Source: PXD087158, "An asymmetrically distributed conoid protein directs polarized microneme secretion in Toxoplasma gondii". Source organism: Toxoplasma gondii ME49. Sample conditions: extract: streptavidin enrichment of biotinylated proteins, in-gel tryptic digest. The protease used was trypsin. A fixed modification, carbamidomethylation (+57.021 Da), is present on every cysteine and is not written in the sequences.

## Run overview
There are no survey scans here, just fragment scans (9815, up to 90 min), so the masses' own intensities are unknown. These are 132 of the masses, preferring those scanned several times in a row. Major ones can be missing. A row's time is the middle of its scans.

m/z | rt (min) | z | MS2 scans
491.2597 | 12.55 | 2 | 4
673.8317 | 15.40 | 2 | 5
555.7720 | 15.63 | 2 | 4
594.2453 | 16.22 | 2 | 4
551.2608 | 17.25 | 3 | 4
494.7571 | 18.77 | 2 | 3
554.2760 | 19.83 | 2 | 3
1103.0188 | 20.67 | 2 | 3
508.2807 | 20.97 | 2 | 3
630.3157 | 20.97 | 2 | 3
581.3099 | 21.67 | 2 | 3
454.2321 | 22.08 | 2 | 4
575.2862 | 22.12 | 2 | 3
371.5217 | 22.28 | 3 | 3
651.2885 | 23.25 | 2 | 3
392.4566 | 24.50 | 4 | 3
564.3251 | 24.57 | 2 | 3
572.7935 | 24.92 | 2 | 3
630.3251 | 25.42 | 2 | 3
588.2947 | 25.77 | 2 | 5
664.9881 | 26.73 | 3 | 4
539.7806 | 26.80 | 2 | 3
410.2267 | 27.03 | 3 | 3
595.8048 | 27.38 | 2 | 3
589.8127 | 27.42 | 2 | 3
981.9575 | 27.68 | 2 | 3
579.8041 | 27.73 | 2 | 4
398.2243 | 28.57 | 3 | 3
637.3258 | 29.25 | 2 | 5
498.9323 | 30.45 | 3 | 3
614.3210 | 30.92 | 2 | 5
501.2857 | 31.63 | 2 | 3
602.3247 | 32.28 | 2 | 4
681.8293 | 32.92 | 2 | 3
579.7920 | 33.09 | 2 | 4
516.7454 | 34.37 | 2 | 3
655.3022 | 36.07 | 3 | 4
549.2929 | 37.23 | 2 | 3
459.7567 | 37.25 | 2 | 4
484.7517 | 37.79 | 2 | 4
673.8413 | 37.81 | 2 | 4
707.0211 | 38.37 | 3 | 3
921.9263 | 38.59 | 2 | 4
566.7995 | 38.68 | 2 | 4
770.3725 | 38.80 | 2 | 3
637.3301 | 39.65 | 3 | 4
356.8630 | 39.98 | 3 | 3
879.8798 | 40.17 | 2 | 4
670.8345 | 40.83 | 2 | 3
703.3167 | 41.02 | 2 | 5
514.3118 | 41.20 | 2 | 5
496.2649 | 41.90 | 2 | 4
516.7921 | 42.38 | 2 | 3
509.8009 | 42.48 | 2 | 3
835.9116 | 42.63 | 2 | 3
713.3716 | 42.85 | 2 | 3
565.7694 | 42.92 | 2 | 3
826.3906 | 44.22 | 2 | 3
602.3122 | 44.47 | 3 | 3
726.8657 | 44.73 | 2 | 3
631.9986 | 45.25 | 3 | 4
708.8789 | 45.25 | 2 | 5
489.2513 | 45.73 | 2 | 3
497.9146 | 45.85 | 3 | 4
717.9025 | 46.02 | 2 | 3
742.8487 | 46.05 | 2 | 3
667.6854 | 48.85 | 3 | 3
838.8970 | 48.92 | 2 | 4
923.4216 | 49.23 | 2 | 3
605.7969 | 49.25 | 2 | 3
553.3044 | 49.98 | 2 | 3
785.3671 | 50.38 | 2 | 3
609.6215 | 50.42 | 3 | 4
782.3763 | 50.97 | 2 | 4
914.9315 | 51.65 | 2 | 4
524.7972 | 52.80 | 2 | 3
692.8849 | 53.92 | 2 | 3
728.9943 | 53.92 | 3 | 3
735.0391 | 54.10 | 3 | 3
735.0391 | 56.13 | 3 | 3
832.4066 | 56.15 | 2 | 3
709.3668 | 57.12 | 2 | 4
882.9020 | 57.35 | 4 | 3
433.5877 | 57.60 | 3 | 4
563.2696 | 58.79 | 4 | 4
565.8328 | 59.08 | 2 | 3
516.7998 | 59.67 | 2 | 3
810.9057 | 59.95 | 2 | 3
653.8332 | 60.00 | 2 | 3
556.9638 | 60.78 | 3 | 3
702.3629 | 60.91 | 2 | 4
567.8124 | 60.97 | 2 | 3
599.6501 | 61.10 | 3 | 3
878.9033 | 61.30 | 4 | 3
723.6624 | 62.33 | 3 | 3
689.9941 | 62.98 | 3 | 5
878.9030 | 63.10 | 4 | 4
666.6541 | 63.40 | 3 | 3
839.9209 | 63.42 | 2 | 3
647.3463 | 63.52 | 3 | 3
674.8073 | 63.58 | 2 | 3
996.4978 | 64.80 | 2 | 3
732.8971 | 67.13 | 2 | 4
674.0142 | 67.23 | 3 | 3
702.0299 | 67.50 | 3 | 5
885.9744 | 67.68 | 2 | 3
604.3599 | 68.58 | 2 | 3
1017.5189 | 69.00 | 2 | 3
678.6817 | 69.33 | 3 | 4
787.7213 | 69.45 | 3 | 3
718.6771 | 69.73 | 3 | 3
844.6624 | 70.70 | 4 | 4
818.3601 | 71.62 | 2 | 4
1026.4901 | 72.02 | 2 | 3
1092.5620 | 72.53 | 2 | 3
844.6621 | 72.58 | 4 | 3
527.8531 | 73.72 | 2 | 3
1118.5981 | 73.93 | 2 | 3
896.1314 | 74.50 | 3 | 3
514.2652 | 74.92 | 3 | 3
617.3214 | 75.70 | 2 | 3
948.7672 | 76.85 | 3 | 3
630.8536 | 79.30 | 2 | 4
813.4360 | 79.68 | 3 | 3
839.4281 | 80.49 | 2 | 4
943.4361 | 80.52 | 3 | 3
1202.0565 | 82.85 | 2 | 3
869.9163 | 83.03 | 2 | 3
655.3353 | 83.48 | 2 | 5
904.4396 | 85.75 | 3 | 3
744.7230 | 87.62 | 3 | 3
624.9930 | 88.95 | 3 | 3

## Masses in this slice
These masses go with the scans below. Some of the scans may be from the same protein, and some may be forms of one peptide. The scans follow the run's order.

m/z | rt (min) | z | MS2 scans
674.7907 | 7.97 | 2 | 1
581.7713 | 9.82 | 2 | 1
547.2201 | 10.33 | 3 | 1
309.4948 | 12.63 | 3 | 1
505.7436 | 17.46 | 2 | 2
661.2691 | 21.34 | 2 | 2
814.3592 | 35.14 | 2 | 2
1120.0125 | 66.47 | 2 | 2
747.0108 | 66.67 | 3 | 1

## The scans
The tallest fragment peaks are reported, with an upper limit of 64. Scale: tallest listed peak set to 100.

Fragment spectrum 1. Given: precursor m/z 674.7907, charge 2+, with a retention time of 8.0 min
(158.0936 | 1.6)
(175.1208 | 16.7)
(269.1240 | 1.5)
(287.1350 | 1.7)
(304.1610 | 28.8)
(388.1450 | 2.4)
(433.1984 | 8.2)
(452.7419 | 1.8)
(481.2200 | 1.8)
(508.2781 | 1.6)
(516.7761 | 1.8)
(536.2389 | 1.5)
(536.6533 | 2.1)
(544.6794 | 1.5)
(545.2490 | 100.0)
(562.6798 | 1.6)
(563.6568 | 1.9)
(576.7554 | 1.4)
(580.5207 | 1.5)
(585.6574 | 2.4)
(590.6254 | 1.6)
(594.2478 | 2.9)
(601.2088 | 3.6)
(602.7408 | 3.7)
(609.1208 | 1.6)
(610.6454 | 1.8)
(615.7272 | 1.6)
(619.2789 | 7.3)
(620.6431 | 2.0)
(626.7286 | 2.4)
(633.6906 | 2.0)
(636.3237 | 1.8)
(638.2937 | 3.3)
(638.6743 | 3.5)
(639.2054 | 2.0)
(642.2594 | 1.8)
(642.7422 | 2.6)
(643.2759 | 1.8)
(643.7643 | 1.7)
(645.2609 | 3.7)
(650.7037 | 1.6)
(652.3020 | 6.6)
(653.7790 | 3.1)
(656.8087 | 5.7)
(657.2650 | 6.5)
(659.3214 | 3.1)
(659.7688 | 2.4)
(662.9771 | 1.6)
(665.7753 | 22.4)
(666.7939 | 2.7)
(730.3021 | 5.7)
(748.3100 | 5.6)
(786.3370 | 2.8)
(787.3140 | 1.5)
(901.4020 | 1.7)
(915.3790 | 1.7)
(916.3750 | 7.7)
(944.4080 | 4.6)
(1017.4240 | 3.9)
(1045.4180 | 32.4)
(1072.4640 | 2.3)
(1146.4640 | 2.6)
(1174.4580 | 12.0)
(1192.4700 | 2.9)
Marked peaks:
- 175.1208: y1+ +R
- 304.1610: y2+ +E
- 748.3100: y6+
- 481.2200: y8++ +GR
- 545.2490: y10++ +GA
- 388.1450: b5+
- 916.3750: b10+
- 1045.4180: b11+ +E
- 1174.4580: b12+ +E
- 158.0936: y1-NH3+
- 287.1350: y2-NH3+
- 944.4080: y8-NH3+
- 1072.4640: y10-NH3+
- 536.2389: y10-H2O++
- 594.2478: y11-NH3++
- 1017.4240: a11+
- 1146.4640: a12+
Peptide call: GSDGAGREGEEER
Confidence in the match: 99%
Protein: AP2 domain transcription factor AP2XI-2 (AP2XI2, A0A125YJB8)

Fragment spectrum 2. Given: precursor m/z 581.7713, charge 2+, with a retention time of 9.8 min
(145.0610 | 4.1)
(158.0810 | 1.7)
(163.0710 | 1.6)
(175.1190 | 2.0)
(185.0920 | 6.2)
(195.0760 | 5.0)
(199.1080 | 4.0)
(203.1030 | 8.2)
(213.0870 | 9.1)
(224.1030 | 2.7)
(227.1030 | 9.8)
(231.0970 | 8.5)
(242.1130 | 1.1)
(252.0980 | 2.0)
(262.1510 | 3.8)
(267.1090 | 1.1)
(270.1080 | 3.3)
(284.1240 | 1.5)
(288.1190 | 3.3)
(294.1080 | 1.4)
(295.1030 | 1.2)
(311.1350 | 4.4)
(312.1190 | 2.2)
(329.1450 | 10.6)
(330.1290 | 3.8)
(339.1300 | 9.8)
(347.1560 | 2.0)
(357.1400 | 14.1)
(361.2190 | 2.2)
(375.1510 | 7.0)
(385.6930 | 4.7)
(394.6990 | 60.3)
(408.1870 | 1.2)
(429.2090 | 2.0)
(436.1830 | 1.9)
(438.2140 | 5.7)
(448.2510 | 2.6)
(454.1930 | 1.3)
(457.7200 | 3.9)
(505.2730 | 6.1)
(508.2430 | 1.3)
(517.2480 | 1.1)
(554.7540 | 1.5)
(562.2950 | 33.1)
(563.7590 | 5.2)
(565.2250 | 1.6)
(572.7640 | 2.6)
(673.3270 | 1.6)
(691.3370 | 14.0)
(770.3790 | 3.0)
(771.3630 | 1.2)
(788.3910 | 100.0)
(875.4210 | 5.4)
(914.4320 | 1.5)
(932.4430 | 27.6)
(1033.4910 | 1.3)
Marked peaks:
- 175.1190: y1+ +R
- 262.1510: y2+ +S
- 361.2190: y3+ +V
- 448.2510: y4+ +S
- 505.2730: y5+ +G
- 562.2950: y6+ +G
- 691.3370: y7+ +E
- 788.3910: y8+ +P
- 394.6990: y8++
- 875.4210: y9+ +S
- 438.2140: y9++
- 932.4430: y10+ +G
- 1033.4910: y11+ +T
- 517.2480: y11++
- 231.0970: b2+ +ET
- 288.1190: b3+ +G
- 375.1510: b4+ +S
- 673.3270: y7-H2O+
- 770.3790: y8-H2O+
- 771.3630: y8-NH3+
- 385.6930: y8-H2O++
- 429.2090: y9-H2O++
- 914.4320: y10-H2O+
- 457.7200: y10-H2O++
- 508.2430: y11-H2O++
- 213.0870: b2-H2O+
- 270.1080: b3-H2O+
- 357.1400: b4-H2O+
- 454.1930: b5-H2O+
- 203.1030: a2+
- 347.1560: a4+
- 572.7640: p-H2O++
- 145.0610: GS internal
- 185.0920: SP internal
- 199.1080: PE-CO internal
- 224.1030: GSP-H2O internal
- 227.1030: PE internal
- 242.1130: GSP internal
- 284.1240: PEG internal
Peptide call: ETGSPEGGSVSR
Confidence in the match: 99%
Protein: AP2 domain transcription factor AP2XI-2 (AP2XI2, A0A125YJB8)

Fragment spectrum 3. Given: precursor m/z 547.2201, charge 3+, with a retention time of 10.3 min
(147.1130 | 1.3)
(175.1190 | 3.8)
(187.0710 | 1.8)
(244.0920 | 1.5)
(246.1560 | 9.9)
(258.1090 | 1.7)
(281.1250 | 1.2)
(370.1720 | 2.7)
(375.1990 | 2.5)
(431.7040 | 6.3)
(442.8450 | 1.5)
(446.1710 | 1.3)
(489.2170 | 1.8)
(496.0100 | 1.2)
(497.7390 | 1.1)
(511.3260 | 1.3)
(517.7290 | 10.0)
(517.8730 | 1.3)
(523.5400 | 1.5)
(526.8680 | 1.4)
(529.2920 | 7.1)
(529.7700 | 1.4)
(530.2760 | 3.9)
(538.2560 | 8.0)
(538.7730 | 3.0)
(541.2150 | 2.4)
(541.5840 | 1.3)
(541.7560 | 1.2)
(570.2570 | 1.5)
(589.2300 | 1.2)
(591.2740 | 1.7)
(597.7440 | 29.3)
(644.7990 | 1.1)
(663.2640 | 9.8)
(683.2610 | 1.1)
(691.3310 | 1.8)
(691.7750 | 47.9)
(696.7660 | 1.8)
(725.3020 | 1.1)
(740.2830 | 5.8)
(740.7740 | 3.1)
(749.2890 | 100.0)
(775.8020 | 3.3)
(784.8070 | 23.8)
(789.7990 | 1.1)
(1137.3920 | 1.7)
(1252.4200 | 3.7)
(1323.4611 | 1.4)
Marked peaks:
- 175.1190: y1+ +R
- 246.1560: y2+ +A
- 375.1990: y3+ +E
- 591.2740: y5+ +SE
- 431.7040: y7++ +RD
- 489.2170: y8++ +D
- 517.7290: y9++ +G
- 597.7440: y10++ +C
- 663.2640: y11++ +M
- 691.7750: y12++ +G
- 749.2890: y13++ +D
- 784.8070: y14++ +A
- 523.5400: y14+++
- 258.1090: b3+ +AAD
- 446.1710: b5+ +GM
- 589.2300: y10-NH3++
- 683.2610: y12-NH3++
- 740.2830: y13-H2O++
- 740.7740: y13-NH3++
- 775.8020: y14-H2O++
- 541.2150: p-H2O+++
- 187.0710: AD internal
- 244.0920: ADG internal
Peptide call: AADGMCGDRDSEEAR
Confidence in the match: 99%
Protein: AP2 domain transcription factor AP2XI-2 (AP2XI2, A0A125YJB8)

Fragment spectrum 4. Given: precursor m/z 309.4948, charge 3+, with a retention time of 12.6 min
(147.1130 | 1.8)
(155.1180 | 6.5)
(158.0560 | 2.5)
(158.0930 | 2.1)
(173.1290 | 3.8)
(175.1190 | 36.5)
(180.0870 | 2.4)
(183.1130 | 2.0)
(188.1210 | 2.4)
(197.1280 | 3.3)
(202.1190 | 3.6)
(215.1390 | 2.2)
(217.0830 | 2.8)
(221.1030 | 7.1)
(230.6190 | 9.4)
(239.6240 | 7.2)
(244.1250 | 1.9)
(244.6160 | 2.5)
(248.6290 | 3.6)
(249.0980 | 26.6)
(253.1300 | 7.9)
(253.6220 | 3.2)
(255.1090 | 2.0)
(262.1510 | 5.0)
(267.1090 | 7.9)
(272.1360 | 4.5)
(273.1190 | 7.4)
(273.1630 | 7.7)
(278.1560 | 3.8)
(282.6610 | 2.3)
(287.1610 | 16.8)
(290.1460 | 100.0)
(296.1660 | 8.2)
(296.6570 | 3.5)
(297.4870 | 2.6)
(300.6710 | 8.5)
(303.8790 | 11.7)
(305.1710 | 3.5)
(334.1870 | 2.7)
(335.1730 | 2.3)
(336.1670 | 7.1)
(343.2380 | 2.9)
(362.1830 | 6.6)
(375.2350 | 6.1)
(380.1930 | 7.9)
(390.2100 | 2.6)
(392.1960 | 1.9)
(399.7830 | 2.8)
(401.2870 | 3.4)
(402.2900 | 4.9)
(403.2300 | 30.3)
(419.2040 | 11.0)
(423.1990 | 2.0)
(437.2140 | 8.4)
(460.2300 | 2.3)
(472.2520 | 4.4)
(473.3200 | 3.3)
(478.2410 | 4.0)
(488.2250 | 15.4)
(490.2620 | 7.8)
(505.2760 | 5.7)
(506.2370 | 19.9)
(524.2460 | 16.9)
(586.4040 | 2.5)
Marked peaks:
- 175.1190: y1+ +R
- 290.1460: y2+ +D
- 403.2300: y3+ +L
- 202.1190: y3++
- 490.2620: y4+ +S
- 267.1090: b2+ +EH
- 380.1930: b3+ +L
- 437.2140: b4+ +G
- 524.2460: b5+ +S
- 158.0930: y1-NH3+
- 272.1360: y2-H2O+
- 273.1190: y2-NH3+
- 472.2520: y4-H2O+
- 390.2100: y7-H2O++
- 249.0980: b2-H2O+
- 362.1830: b3-H2O+
- 419.2040: b4-H2O+
- 506.2370: b5-H2O+
- 253.6220: b5-H2O++
Peptide call: EHLGSLDR
Confidence in the match: 99%
Protein: AP2 domain transcription factor AP2XI-2 (AP2XI2, A0A125YJB8)

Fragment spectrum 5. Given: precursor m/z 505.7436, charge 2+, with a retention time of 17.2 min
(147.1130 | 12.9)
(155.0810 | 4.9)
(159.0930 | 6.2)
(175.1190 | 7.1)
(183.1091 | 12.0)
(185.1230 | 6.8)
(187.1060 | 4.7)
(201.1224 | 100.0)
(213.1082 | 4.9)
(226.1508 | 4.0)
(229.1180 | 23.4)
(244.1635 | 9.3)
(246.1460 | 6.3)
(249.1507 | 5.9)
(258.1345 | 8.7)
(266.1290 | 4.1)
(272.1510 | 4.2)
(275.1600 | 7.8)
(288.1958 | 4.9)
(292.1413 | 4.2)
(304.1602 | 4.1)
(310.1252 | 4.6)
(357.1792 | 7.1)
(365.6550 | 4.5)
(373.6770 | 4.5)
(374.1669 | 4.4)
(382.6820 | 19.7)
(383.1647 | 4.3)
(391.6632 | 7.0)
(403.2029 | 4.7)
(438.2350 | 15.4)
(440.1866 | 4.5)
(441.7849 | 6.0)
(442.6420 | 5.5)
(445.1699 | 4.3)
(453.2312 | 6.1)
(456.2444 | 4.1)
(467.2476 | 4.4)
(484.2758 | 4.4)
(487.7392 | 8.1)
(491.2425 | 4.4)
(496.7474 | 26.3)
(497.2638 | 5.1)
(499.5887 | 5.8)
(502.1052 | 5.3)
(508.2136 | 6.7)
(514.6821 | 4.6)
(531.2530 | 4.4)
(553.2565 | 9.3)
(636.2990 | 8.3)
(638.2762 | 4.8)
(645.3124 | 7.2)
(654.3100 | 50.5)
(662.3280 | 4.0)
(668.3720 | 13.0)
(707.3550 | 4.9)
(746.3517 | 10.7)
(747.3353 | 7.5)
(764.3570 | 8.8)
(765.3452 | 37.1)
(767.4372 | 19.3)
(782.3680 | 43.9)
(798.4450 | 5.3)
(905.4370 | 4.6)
Marked peaks:
- 147.1130: y1+ +K
- 438.2350: y3+ +YQ
- 553.2565: y4+ +D
- 654.3100: y5+ +T
- 782.3680: y6+ +Q
- 229.1180: b2+ +DL
- 357.1792: b3+ +Q
- 636.2990: y5-H2O+
- 764.3570: y6-H2O+
- 765.3452: y6-NH3+
- 382.6820: y6-H2O++
- 201.1224: a2+
Peptide call: DLQTDYQK
Confidence in the match: 99%
Protein: AP2 domain transcription factor AP2XI-2 (AP2XI2, A0A125YJB8)

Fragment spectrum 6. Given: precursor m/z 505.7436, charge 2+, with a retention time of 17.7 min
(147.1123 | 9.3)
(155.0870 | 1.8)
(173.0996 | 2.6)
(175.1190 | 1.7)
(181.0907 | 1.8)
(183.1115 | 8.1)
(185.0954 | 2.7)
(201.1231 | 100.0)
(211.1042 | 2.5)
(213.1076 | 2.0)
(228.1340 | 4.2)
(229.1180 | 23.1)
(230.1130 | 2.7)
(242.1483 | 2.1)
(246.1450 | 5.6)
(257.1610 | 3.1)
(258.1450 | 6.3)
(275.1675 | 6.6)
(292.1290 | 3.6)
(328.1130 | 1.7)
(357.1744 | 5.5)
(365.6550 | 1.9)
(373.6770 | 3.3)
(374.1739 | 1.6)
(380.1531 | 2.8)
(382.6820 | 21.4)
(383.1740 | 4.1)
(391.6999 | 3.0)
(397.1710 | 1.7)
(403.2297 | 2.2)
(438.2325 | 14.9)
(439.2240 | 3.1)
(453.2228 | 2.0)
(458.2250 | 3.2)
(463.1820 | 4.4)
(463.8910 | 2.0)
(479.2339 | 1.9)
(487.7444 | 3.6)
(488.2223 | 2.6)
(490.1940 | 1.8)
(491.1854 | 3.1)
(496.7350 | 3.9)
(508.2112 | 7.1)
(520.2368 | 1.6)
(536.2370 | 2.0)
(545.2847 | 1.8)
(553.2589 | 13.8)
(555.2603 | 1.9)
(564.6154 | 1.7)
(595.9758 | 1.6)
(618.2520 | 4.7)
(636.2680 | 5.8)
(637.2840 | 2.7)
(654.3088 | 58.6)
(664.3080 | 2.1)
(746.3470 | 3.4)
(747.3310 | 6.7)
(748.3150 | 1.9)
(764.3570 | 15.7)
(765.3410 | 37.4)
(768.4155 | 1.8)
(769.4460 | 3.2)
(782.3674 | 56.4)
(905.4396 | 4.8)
Same precursor as scan 5. The peaks in common include scan 5's b2+, b3+, y1+, y3+, y4+, y5+ and y6+.
Marked peaks:
- 147.1123: y1+ +K
- 275.1675: y2+ +Q
- 438.2325: y3+ +Y
- 553.2589: y4+ +D
- 654.3088: y5+ +T
- 782.3674: y6+ +Q
- 229.1180: b2+ +DL
- 357.1744: b3+ +Q
- 458.2250: b4+ +T
- 257.1610: y2-H2O+
- 258.1450: y2-NH3+
- 536.2370: y4-NH3+
- 637.2840: y5-NH3+
- 764.3570: y6-H2O+
- 765.3410: y6-NH3+
- 382.6820: y6-H2O++
- 383.1740: y6-NH3++
- 439.2240: y7-H2O++
- 211.1042: b2-H2O+
- 201.1231: a2+
- 496.7350: p-H2O++
- 230.1130: QT internal
- 242.1483: LQ internal
- 292.1290: YQ internal
Peptide call: DLQTDYQK
Confidence in the match: 99%
Protein: AP2 domain transcription factor AP2XI-2 (AP2XI2, A0A125YJB8)

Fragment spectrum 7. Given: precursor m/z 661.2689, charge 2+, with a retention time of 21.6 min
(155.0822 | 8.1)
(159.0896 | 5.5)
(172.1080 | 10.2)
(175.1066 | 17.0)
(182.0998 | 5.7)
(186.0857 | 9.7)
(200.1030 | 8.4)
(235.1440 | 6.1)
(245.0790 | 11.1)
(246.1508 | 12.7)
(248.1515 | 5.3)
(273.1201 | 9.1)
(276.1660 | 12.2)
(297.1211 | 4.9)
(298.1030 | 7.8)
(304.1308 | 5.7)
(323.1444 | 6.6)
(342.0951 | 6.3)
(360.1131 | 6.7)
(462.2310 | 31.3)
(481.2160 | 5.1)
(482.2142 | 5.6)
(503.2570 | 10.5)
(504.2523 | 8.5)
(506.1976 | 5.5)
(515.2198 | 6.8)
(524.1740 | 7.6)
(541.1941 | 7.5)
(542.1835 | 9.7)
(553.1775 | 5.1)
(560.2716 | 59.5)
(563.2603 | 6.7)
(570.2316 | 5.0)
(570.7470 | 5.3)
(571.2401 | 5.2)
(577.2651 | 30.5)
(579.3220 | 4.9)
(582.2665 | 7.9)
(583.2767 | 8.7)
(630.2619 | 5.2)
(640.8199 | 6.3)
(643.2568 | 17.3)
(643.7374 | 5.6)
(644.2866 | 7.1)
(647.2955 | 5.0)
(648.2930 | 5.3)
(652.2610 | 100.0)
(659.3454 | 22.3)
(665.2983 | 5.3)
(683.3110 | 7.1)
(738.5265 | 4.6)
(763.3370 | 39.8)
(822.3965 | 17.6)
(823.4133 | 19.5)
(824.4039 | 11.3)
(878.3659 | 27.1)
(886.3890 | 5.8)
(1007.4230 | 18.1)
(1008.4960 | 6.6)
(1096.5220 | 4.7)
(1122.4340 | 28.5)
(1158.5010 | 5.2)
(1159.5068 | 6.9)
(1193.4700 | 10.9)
Marked peaks:
- 276.1660: y2+ +TR
- 462.2310: y4+ +GE
- 763.3370: y6+ +WD
- 878.3659: y7+ +D
- 1122.4340: y9+ +DE
- 1193.4700: y10+ +A
- 200.1030: b2+ +QA
- 297.1211: b3-H2O+
- 298.1030: b3-NH3+
- 541.1941: b5-H2O+
- 172.1080: a2+
- 652.2610: p-H2O++
- 245.0790: DE internal
- 159.0896: imm. W
Peptide call: QADEDWDGETR
Confidence in the match: 99%
Protein: AP2 domain transcription factor AP2XI-2 (AP2XI2, A0A125YJB8)

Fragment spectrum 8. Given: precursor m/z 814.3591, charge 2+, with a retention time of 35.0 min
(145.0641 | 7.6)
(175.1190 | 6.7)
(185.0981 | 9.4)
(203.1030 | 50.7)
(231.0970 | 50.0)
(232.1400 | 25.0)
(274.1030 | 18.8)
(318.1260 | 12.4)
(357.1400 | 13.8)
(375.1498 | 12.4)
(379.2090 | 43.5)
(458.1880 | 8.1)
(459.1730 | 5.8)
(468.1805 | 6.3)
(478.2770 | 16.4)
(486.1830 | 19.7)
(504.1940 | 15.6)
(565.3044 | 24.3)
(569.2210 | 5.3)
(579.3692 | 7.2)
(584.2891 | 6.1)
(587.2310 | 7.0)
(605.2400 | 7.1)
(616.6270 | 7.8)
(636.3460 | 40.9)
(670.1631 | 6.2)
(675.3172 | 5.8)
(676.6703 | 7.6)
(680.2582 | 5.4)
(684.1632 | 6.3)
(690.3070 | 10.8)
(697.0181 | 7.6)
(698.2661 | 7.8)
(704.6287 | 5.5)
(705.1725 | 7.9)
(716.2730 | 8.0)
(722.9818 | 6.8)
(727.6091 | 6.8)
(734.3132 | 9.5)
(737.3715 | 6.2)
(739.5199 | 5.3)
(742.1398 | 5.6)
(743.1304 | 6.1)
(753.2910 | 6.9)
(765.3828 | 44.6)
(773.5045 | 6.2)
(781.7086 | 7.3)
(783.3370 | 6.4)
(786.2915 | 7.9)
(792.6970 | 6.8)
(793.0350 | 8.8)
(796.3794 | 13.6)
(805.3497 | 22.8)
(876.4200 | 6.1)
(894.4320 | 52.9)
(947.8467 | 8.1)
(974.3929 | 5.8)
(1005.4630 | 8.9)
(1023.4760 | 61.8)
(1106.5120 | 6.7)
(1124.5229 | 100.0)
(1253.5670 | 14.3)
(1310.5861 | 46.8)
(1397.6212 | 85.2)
Marked peaks:
- 175.1190: y1+ +R
- 232.1400: y2+ +G
- 379.2090: y3+ +F
- 478.2770: y4+ +V
- 565.3044: y5+ +S
- 636.3460: y6+ +A
- 765.3828: y7+ +E
- 894.4320: y8+ +E
- 1023.4760: y9+ +E
- 1124.5229: y10+ +T
- 1253.5670: y11+ +E
- 1310.5861: y12+ +G
- 1397.6212: y13+ +S
- 231.0970: b2+ +TE
- 318.1260: b3+ +S
- 375.1498: b4+ +G
- 504.1940: b5+ +E
- 605.2400: b6+ +T
- 876.4200: y8-H2O+
- 1005.4630: y9-H2O+
- 1106.5120: y10-H2O+
- 690.3070: y13-H2O++
- 357.1400: b4-H2O+
- 486.1830: b5-H2O+
- 587.2310: b6-H2O+
- 716.2730: b7-H2O+
- 203.1030: a2+
- 805.3497: p-H2O++
- 274.1030: ESG internal
- 459.1730: EEEA internal
Peptide call: TESGETEEEASVFGR
Confidence in the match: 99%
Protein: AP2 domain transcription factor AP2XI-2 (AP2XI2, A0A125YJB8)

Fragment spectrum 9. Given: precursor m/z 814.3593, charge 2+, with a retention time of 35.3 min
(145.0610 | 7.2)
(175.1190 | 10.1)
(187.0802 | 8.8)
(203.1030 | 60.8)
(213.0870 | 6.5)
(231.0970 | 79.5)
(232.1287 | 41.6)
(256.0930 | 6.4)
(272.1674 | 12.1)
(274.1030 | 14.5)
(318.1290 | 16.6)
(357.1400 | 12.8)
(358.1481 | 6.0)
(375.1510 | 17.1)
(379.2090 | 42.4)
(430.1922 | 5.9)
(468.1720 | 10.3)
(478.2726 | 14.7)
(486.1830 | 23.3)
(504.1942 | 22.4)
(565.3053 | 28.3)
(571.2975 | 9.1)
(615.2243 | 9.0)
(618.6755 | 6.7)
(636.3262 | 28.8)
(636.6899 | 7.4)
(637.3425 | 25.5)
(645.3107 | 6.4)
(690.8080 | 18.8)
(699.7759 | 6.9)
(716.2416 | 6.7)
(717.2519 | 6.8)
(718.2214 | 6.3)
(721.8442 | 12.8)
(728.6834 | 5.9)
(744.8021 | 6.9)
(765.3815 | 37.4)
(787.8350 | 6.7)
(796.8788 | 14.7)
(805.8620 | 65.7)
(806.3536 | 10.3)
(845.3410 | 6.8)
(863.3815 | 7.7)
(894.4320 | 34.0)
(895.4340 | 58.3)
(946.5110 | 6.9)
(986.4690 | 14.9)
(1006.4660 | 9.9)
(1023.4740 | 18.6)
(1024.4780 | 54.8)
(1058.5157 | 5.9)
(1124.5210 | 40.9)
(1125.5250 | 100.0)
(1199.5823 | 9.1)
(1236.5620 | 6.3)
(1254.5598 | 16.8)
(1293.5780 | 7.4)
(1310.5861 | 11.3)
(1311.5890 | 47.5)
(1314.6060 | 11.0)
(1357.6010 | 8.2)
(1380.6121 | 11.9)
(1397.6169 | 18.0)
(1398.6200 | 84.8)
Same precursor as scan 8 and at about the same time. The peaks in common include scan 8's y4+, y5+, y7+, y8+, y9+, y10+, y12+ and y13+.
Marked peaks:
- 175.1190: y1+ +R
- 379.2090: y3+ +FG
- 478.2726: y4+ +V
- 565.3053: y5+ +S
- 765.3815: y7+ +EA
- 894.4320: y8+ +E
- 1023.4740: y9+ +E
- 1124.5210: y10+ +T
- 1310.5861: y12+ +GE
- 1397.6169: y13+ +S
- 231.0970: b2+ +TE
- 318.1290: b3+ +S
- 375.1510: b4+ +G
- 504.1942: b5+ +E
- 213.0870: b2-H2O+
- 357.1400: b4-H2O+
- 486.1830: b5-H2O+
- 203.1030: a2+
- 145.0610: SG internal
- 256.0930: ESG-H2O internal
- 274.1030: ESG internal
Peptide call: TESGETEEEASVFGR
Confidence in the match: 99%
Protein: AP2 domain transcription factor AP2XI-2 (AP2XI2, A0A125YJB8)

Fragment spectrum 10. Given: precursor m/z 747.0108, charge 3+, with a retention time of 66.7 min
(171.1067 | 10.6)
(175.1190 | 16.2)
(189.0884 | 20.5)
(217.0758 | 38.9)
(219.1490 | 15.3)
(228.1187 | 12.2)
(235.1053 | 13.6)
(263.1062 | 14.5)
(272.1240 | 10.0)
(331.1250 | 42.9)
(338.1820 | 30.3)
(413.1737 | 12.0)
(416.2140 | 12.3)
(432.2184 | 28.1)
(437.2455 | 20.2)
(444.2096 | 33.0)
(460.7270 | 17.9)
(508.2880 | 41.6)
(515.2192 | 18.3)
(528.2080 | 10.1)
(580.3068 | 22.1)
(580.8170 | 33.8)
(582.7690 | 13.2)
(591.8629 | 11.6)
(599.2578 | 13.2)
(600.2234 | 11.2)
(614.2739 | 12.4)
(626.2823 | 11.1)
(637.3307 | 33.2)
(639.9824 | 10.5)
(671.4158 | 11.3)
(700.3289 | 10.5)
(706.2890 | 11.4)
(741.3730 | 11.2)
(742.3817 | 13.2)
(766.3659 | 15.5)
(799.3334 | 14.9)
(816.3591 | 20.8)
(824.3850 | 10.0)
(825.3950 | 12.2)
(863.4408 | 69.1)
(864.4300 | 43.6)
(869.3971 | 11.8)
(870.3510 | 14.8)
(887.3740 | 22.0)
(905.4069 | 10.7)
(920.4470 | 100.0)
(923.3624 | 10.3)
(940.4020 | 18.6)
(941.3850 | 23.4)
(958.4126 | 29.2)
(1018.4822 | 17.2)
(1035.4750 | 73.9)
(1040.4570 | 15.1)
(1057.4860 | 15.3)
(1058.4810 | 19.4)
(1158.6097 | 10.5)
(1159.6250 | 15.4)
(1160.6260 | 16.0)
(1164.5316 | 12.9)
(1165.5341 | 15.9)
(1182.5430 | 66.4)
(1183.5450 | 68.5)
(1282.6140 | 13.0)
Marked peaks:
- 175.1190: y1+ +R
- 338.1820: y2+ +Y
- 508.2880: y4+ +AV
- 637.3307: y5+ +E
- 766.3659: y6+ +E
- 432.2184: y7++ +P
- 920.4470: y8+ +G
- 460.7270: y8++
- 1035.4750: y9+ +D
- 1182.5430: y10+ +F
- 331.1250: b3+ +SEN
- 444.2096: b4+ +I
- 887.3740: b9+
- 958.4126: b10+ +A
- 1057.4860: b11+ +V
- 1164.5316: y10-H2O+
- 582.7690: y10-H2O++
- 870.3510: b9-NH3+
- 940.4020: b10-H2O+
- 941.3850: b10-NH3+
- 1040.4570: b11-NH3+
- 189.0884: a2+
- 416.2140: a4+
- 272.1240: AEA internal
- 1058.4810: b11+ isotope
- 1165.5341: y10-H2O+ isotope
- 1183.5450: y10+ isotope
Peptide call: SENIGDAEAAVFDGPEEAVYR
Confidence in the match: 99%
Protein: AP2 domain transcription factor AP2XI-2 (AP2XI2, A0A125YJB8)

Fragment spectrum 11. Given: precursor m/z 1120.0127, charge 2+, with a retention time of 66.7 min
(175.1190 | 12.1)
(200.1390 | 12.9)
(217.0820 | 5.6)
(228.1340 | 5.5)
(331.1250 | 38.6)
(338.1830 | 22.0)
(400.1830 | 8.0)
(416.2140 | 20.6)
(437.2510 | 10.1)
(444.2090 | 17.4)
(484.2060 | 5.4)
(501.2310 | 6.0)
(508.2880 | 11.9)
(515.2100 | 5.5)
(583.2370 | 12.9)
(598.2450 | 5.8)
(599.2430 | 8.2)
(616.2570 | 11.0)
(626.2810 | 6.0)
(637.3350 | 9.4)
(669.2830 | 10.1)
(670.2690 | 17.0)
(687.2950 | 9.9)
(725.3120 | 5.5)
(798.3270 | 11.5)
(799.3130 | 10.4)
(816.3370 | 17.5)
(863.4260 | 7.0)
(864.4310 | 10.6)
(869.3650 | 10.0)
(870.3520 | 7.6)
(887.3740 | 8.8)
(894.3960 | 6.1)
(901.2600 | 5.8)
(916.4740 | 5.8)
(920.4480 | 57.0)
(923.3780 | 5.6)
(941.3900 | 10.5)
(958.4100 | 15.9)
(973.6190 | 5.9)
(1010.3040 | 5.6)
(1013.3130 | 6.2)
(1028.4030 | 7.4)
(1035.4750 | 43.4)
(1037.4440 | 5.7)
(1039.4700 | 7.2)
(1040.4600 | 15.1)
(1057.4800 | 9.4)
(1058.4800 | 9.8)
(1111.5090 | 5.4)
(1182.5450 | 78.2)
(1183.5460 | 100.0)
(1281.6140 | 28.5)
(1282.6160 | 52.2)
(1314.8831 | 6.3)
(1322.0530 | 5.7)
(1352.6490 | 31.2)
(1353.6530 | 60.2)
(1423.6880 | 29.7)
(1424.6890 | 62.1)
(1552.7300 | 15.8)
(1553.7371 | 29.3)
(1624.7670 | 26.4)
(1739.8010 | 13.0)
Same neutral mass as scan 10, at another charge and at about the same time. Shared peaks include that scan's b11+, y1+, y2+, y4+, y5+, y8+, y9+ and y10+.
Marked peaks:
- 175.1190: y1+ +R
- 338.1830: y2+ +Y
- 437.2510: y3+ +V
- 508.2880: y4+ +A
- 637.3350: y5+ +E
- 863.4260: y7+ +PE
- 920.4480: y8+ +G
- 1035.4750: y9+ +D
- 1182.5450: y10+ +F
- 1281.6140: y11+ +V
- 1352.6490: y12+ +A
- 1423.6880: y13+ +A
- 1552.7300: y14+ +E
- 217.0820: b2+ +SE
- 331.1250: b3+ +N
- 444.2090: b4+ +I
- 501.2310: b5+ +G
- 616.2570: b6+ +D
- 687.2950: b7+ +A
- 816.3370: b8+ +E
- 887.3740: b9+ +A
- 958.4100: b10+ +A
- 1057.4800: b11+ +V
- 484.2060: b5-NH3+
- 598.2450: b6-H2O+
- 669.2830: b7-H2O+
- 670.2690: b7-NH3+
- 798.3270: b8-H2O+
- 799.3130: b8-NH3+
- 869.3650: b9-H2O+
- 870.3520: b9-NH3+
- 941.3900: b10-NH3+
- 1039.4700: b11-H2O+
- 1040.4600: b11-NH3+
- 416.2140: a4+
- 200.1390: NI-CO internal
- 228.1340: NI internal
- 400.1830: NIGD internal
- 1058.4800: b11+ isotope
- 1183.5460: y10+ isotope
- 1553.7371: y14+ isotope
Peptide call: SENIGDAEAAVFDGPEEAVYR
Confidence in the match: 99%
Protein: AP2 domain transcription factor AP2XI-2 (AP2XI2, A0A125YJB8)

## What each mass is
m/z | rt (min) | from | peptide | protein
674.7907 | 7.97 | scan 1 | GSDGAGREGEEER | AP2XI2
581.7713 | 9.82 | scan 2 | ETGSPEGGSVSR | AP2XI2
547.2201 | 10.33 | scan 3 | AADGMCGDRDSEEAR | AP2XI2
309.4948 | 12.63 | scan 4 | EHLGSLDR | AP2XI2
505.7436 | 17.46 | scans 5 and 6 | DLQTDYQK | AP2XI2
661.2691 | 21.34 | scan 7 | QADEDWDGETR | AP2XI2
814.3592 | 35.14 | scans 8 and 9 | TESGETEEEASVFGR | AP2XI2
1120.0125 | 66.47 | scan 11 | SENIGDAEAAVFDGPEEAVYR | AP2XI2
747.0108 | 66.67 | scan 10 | SENIGDAEAAVFDGPEEAVYR | AP2XI2

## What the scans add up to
- Scans 1, 2, 3, 4, 5, 6, 7, 8, 9, 10 and 11: 8 peptides of AP2 domain transcription factor AP2XI-2 (AP2XI2, A0A125YJB8). These scans cover residues 533-543, 753-767, 771-791, 813-835, 839-850 and 899-919 of its 2243 residues.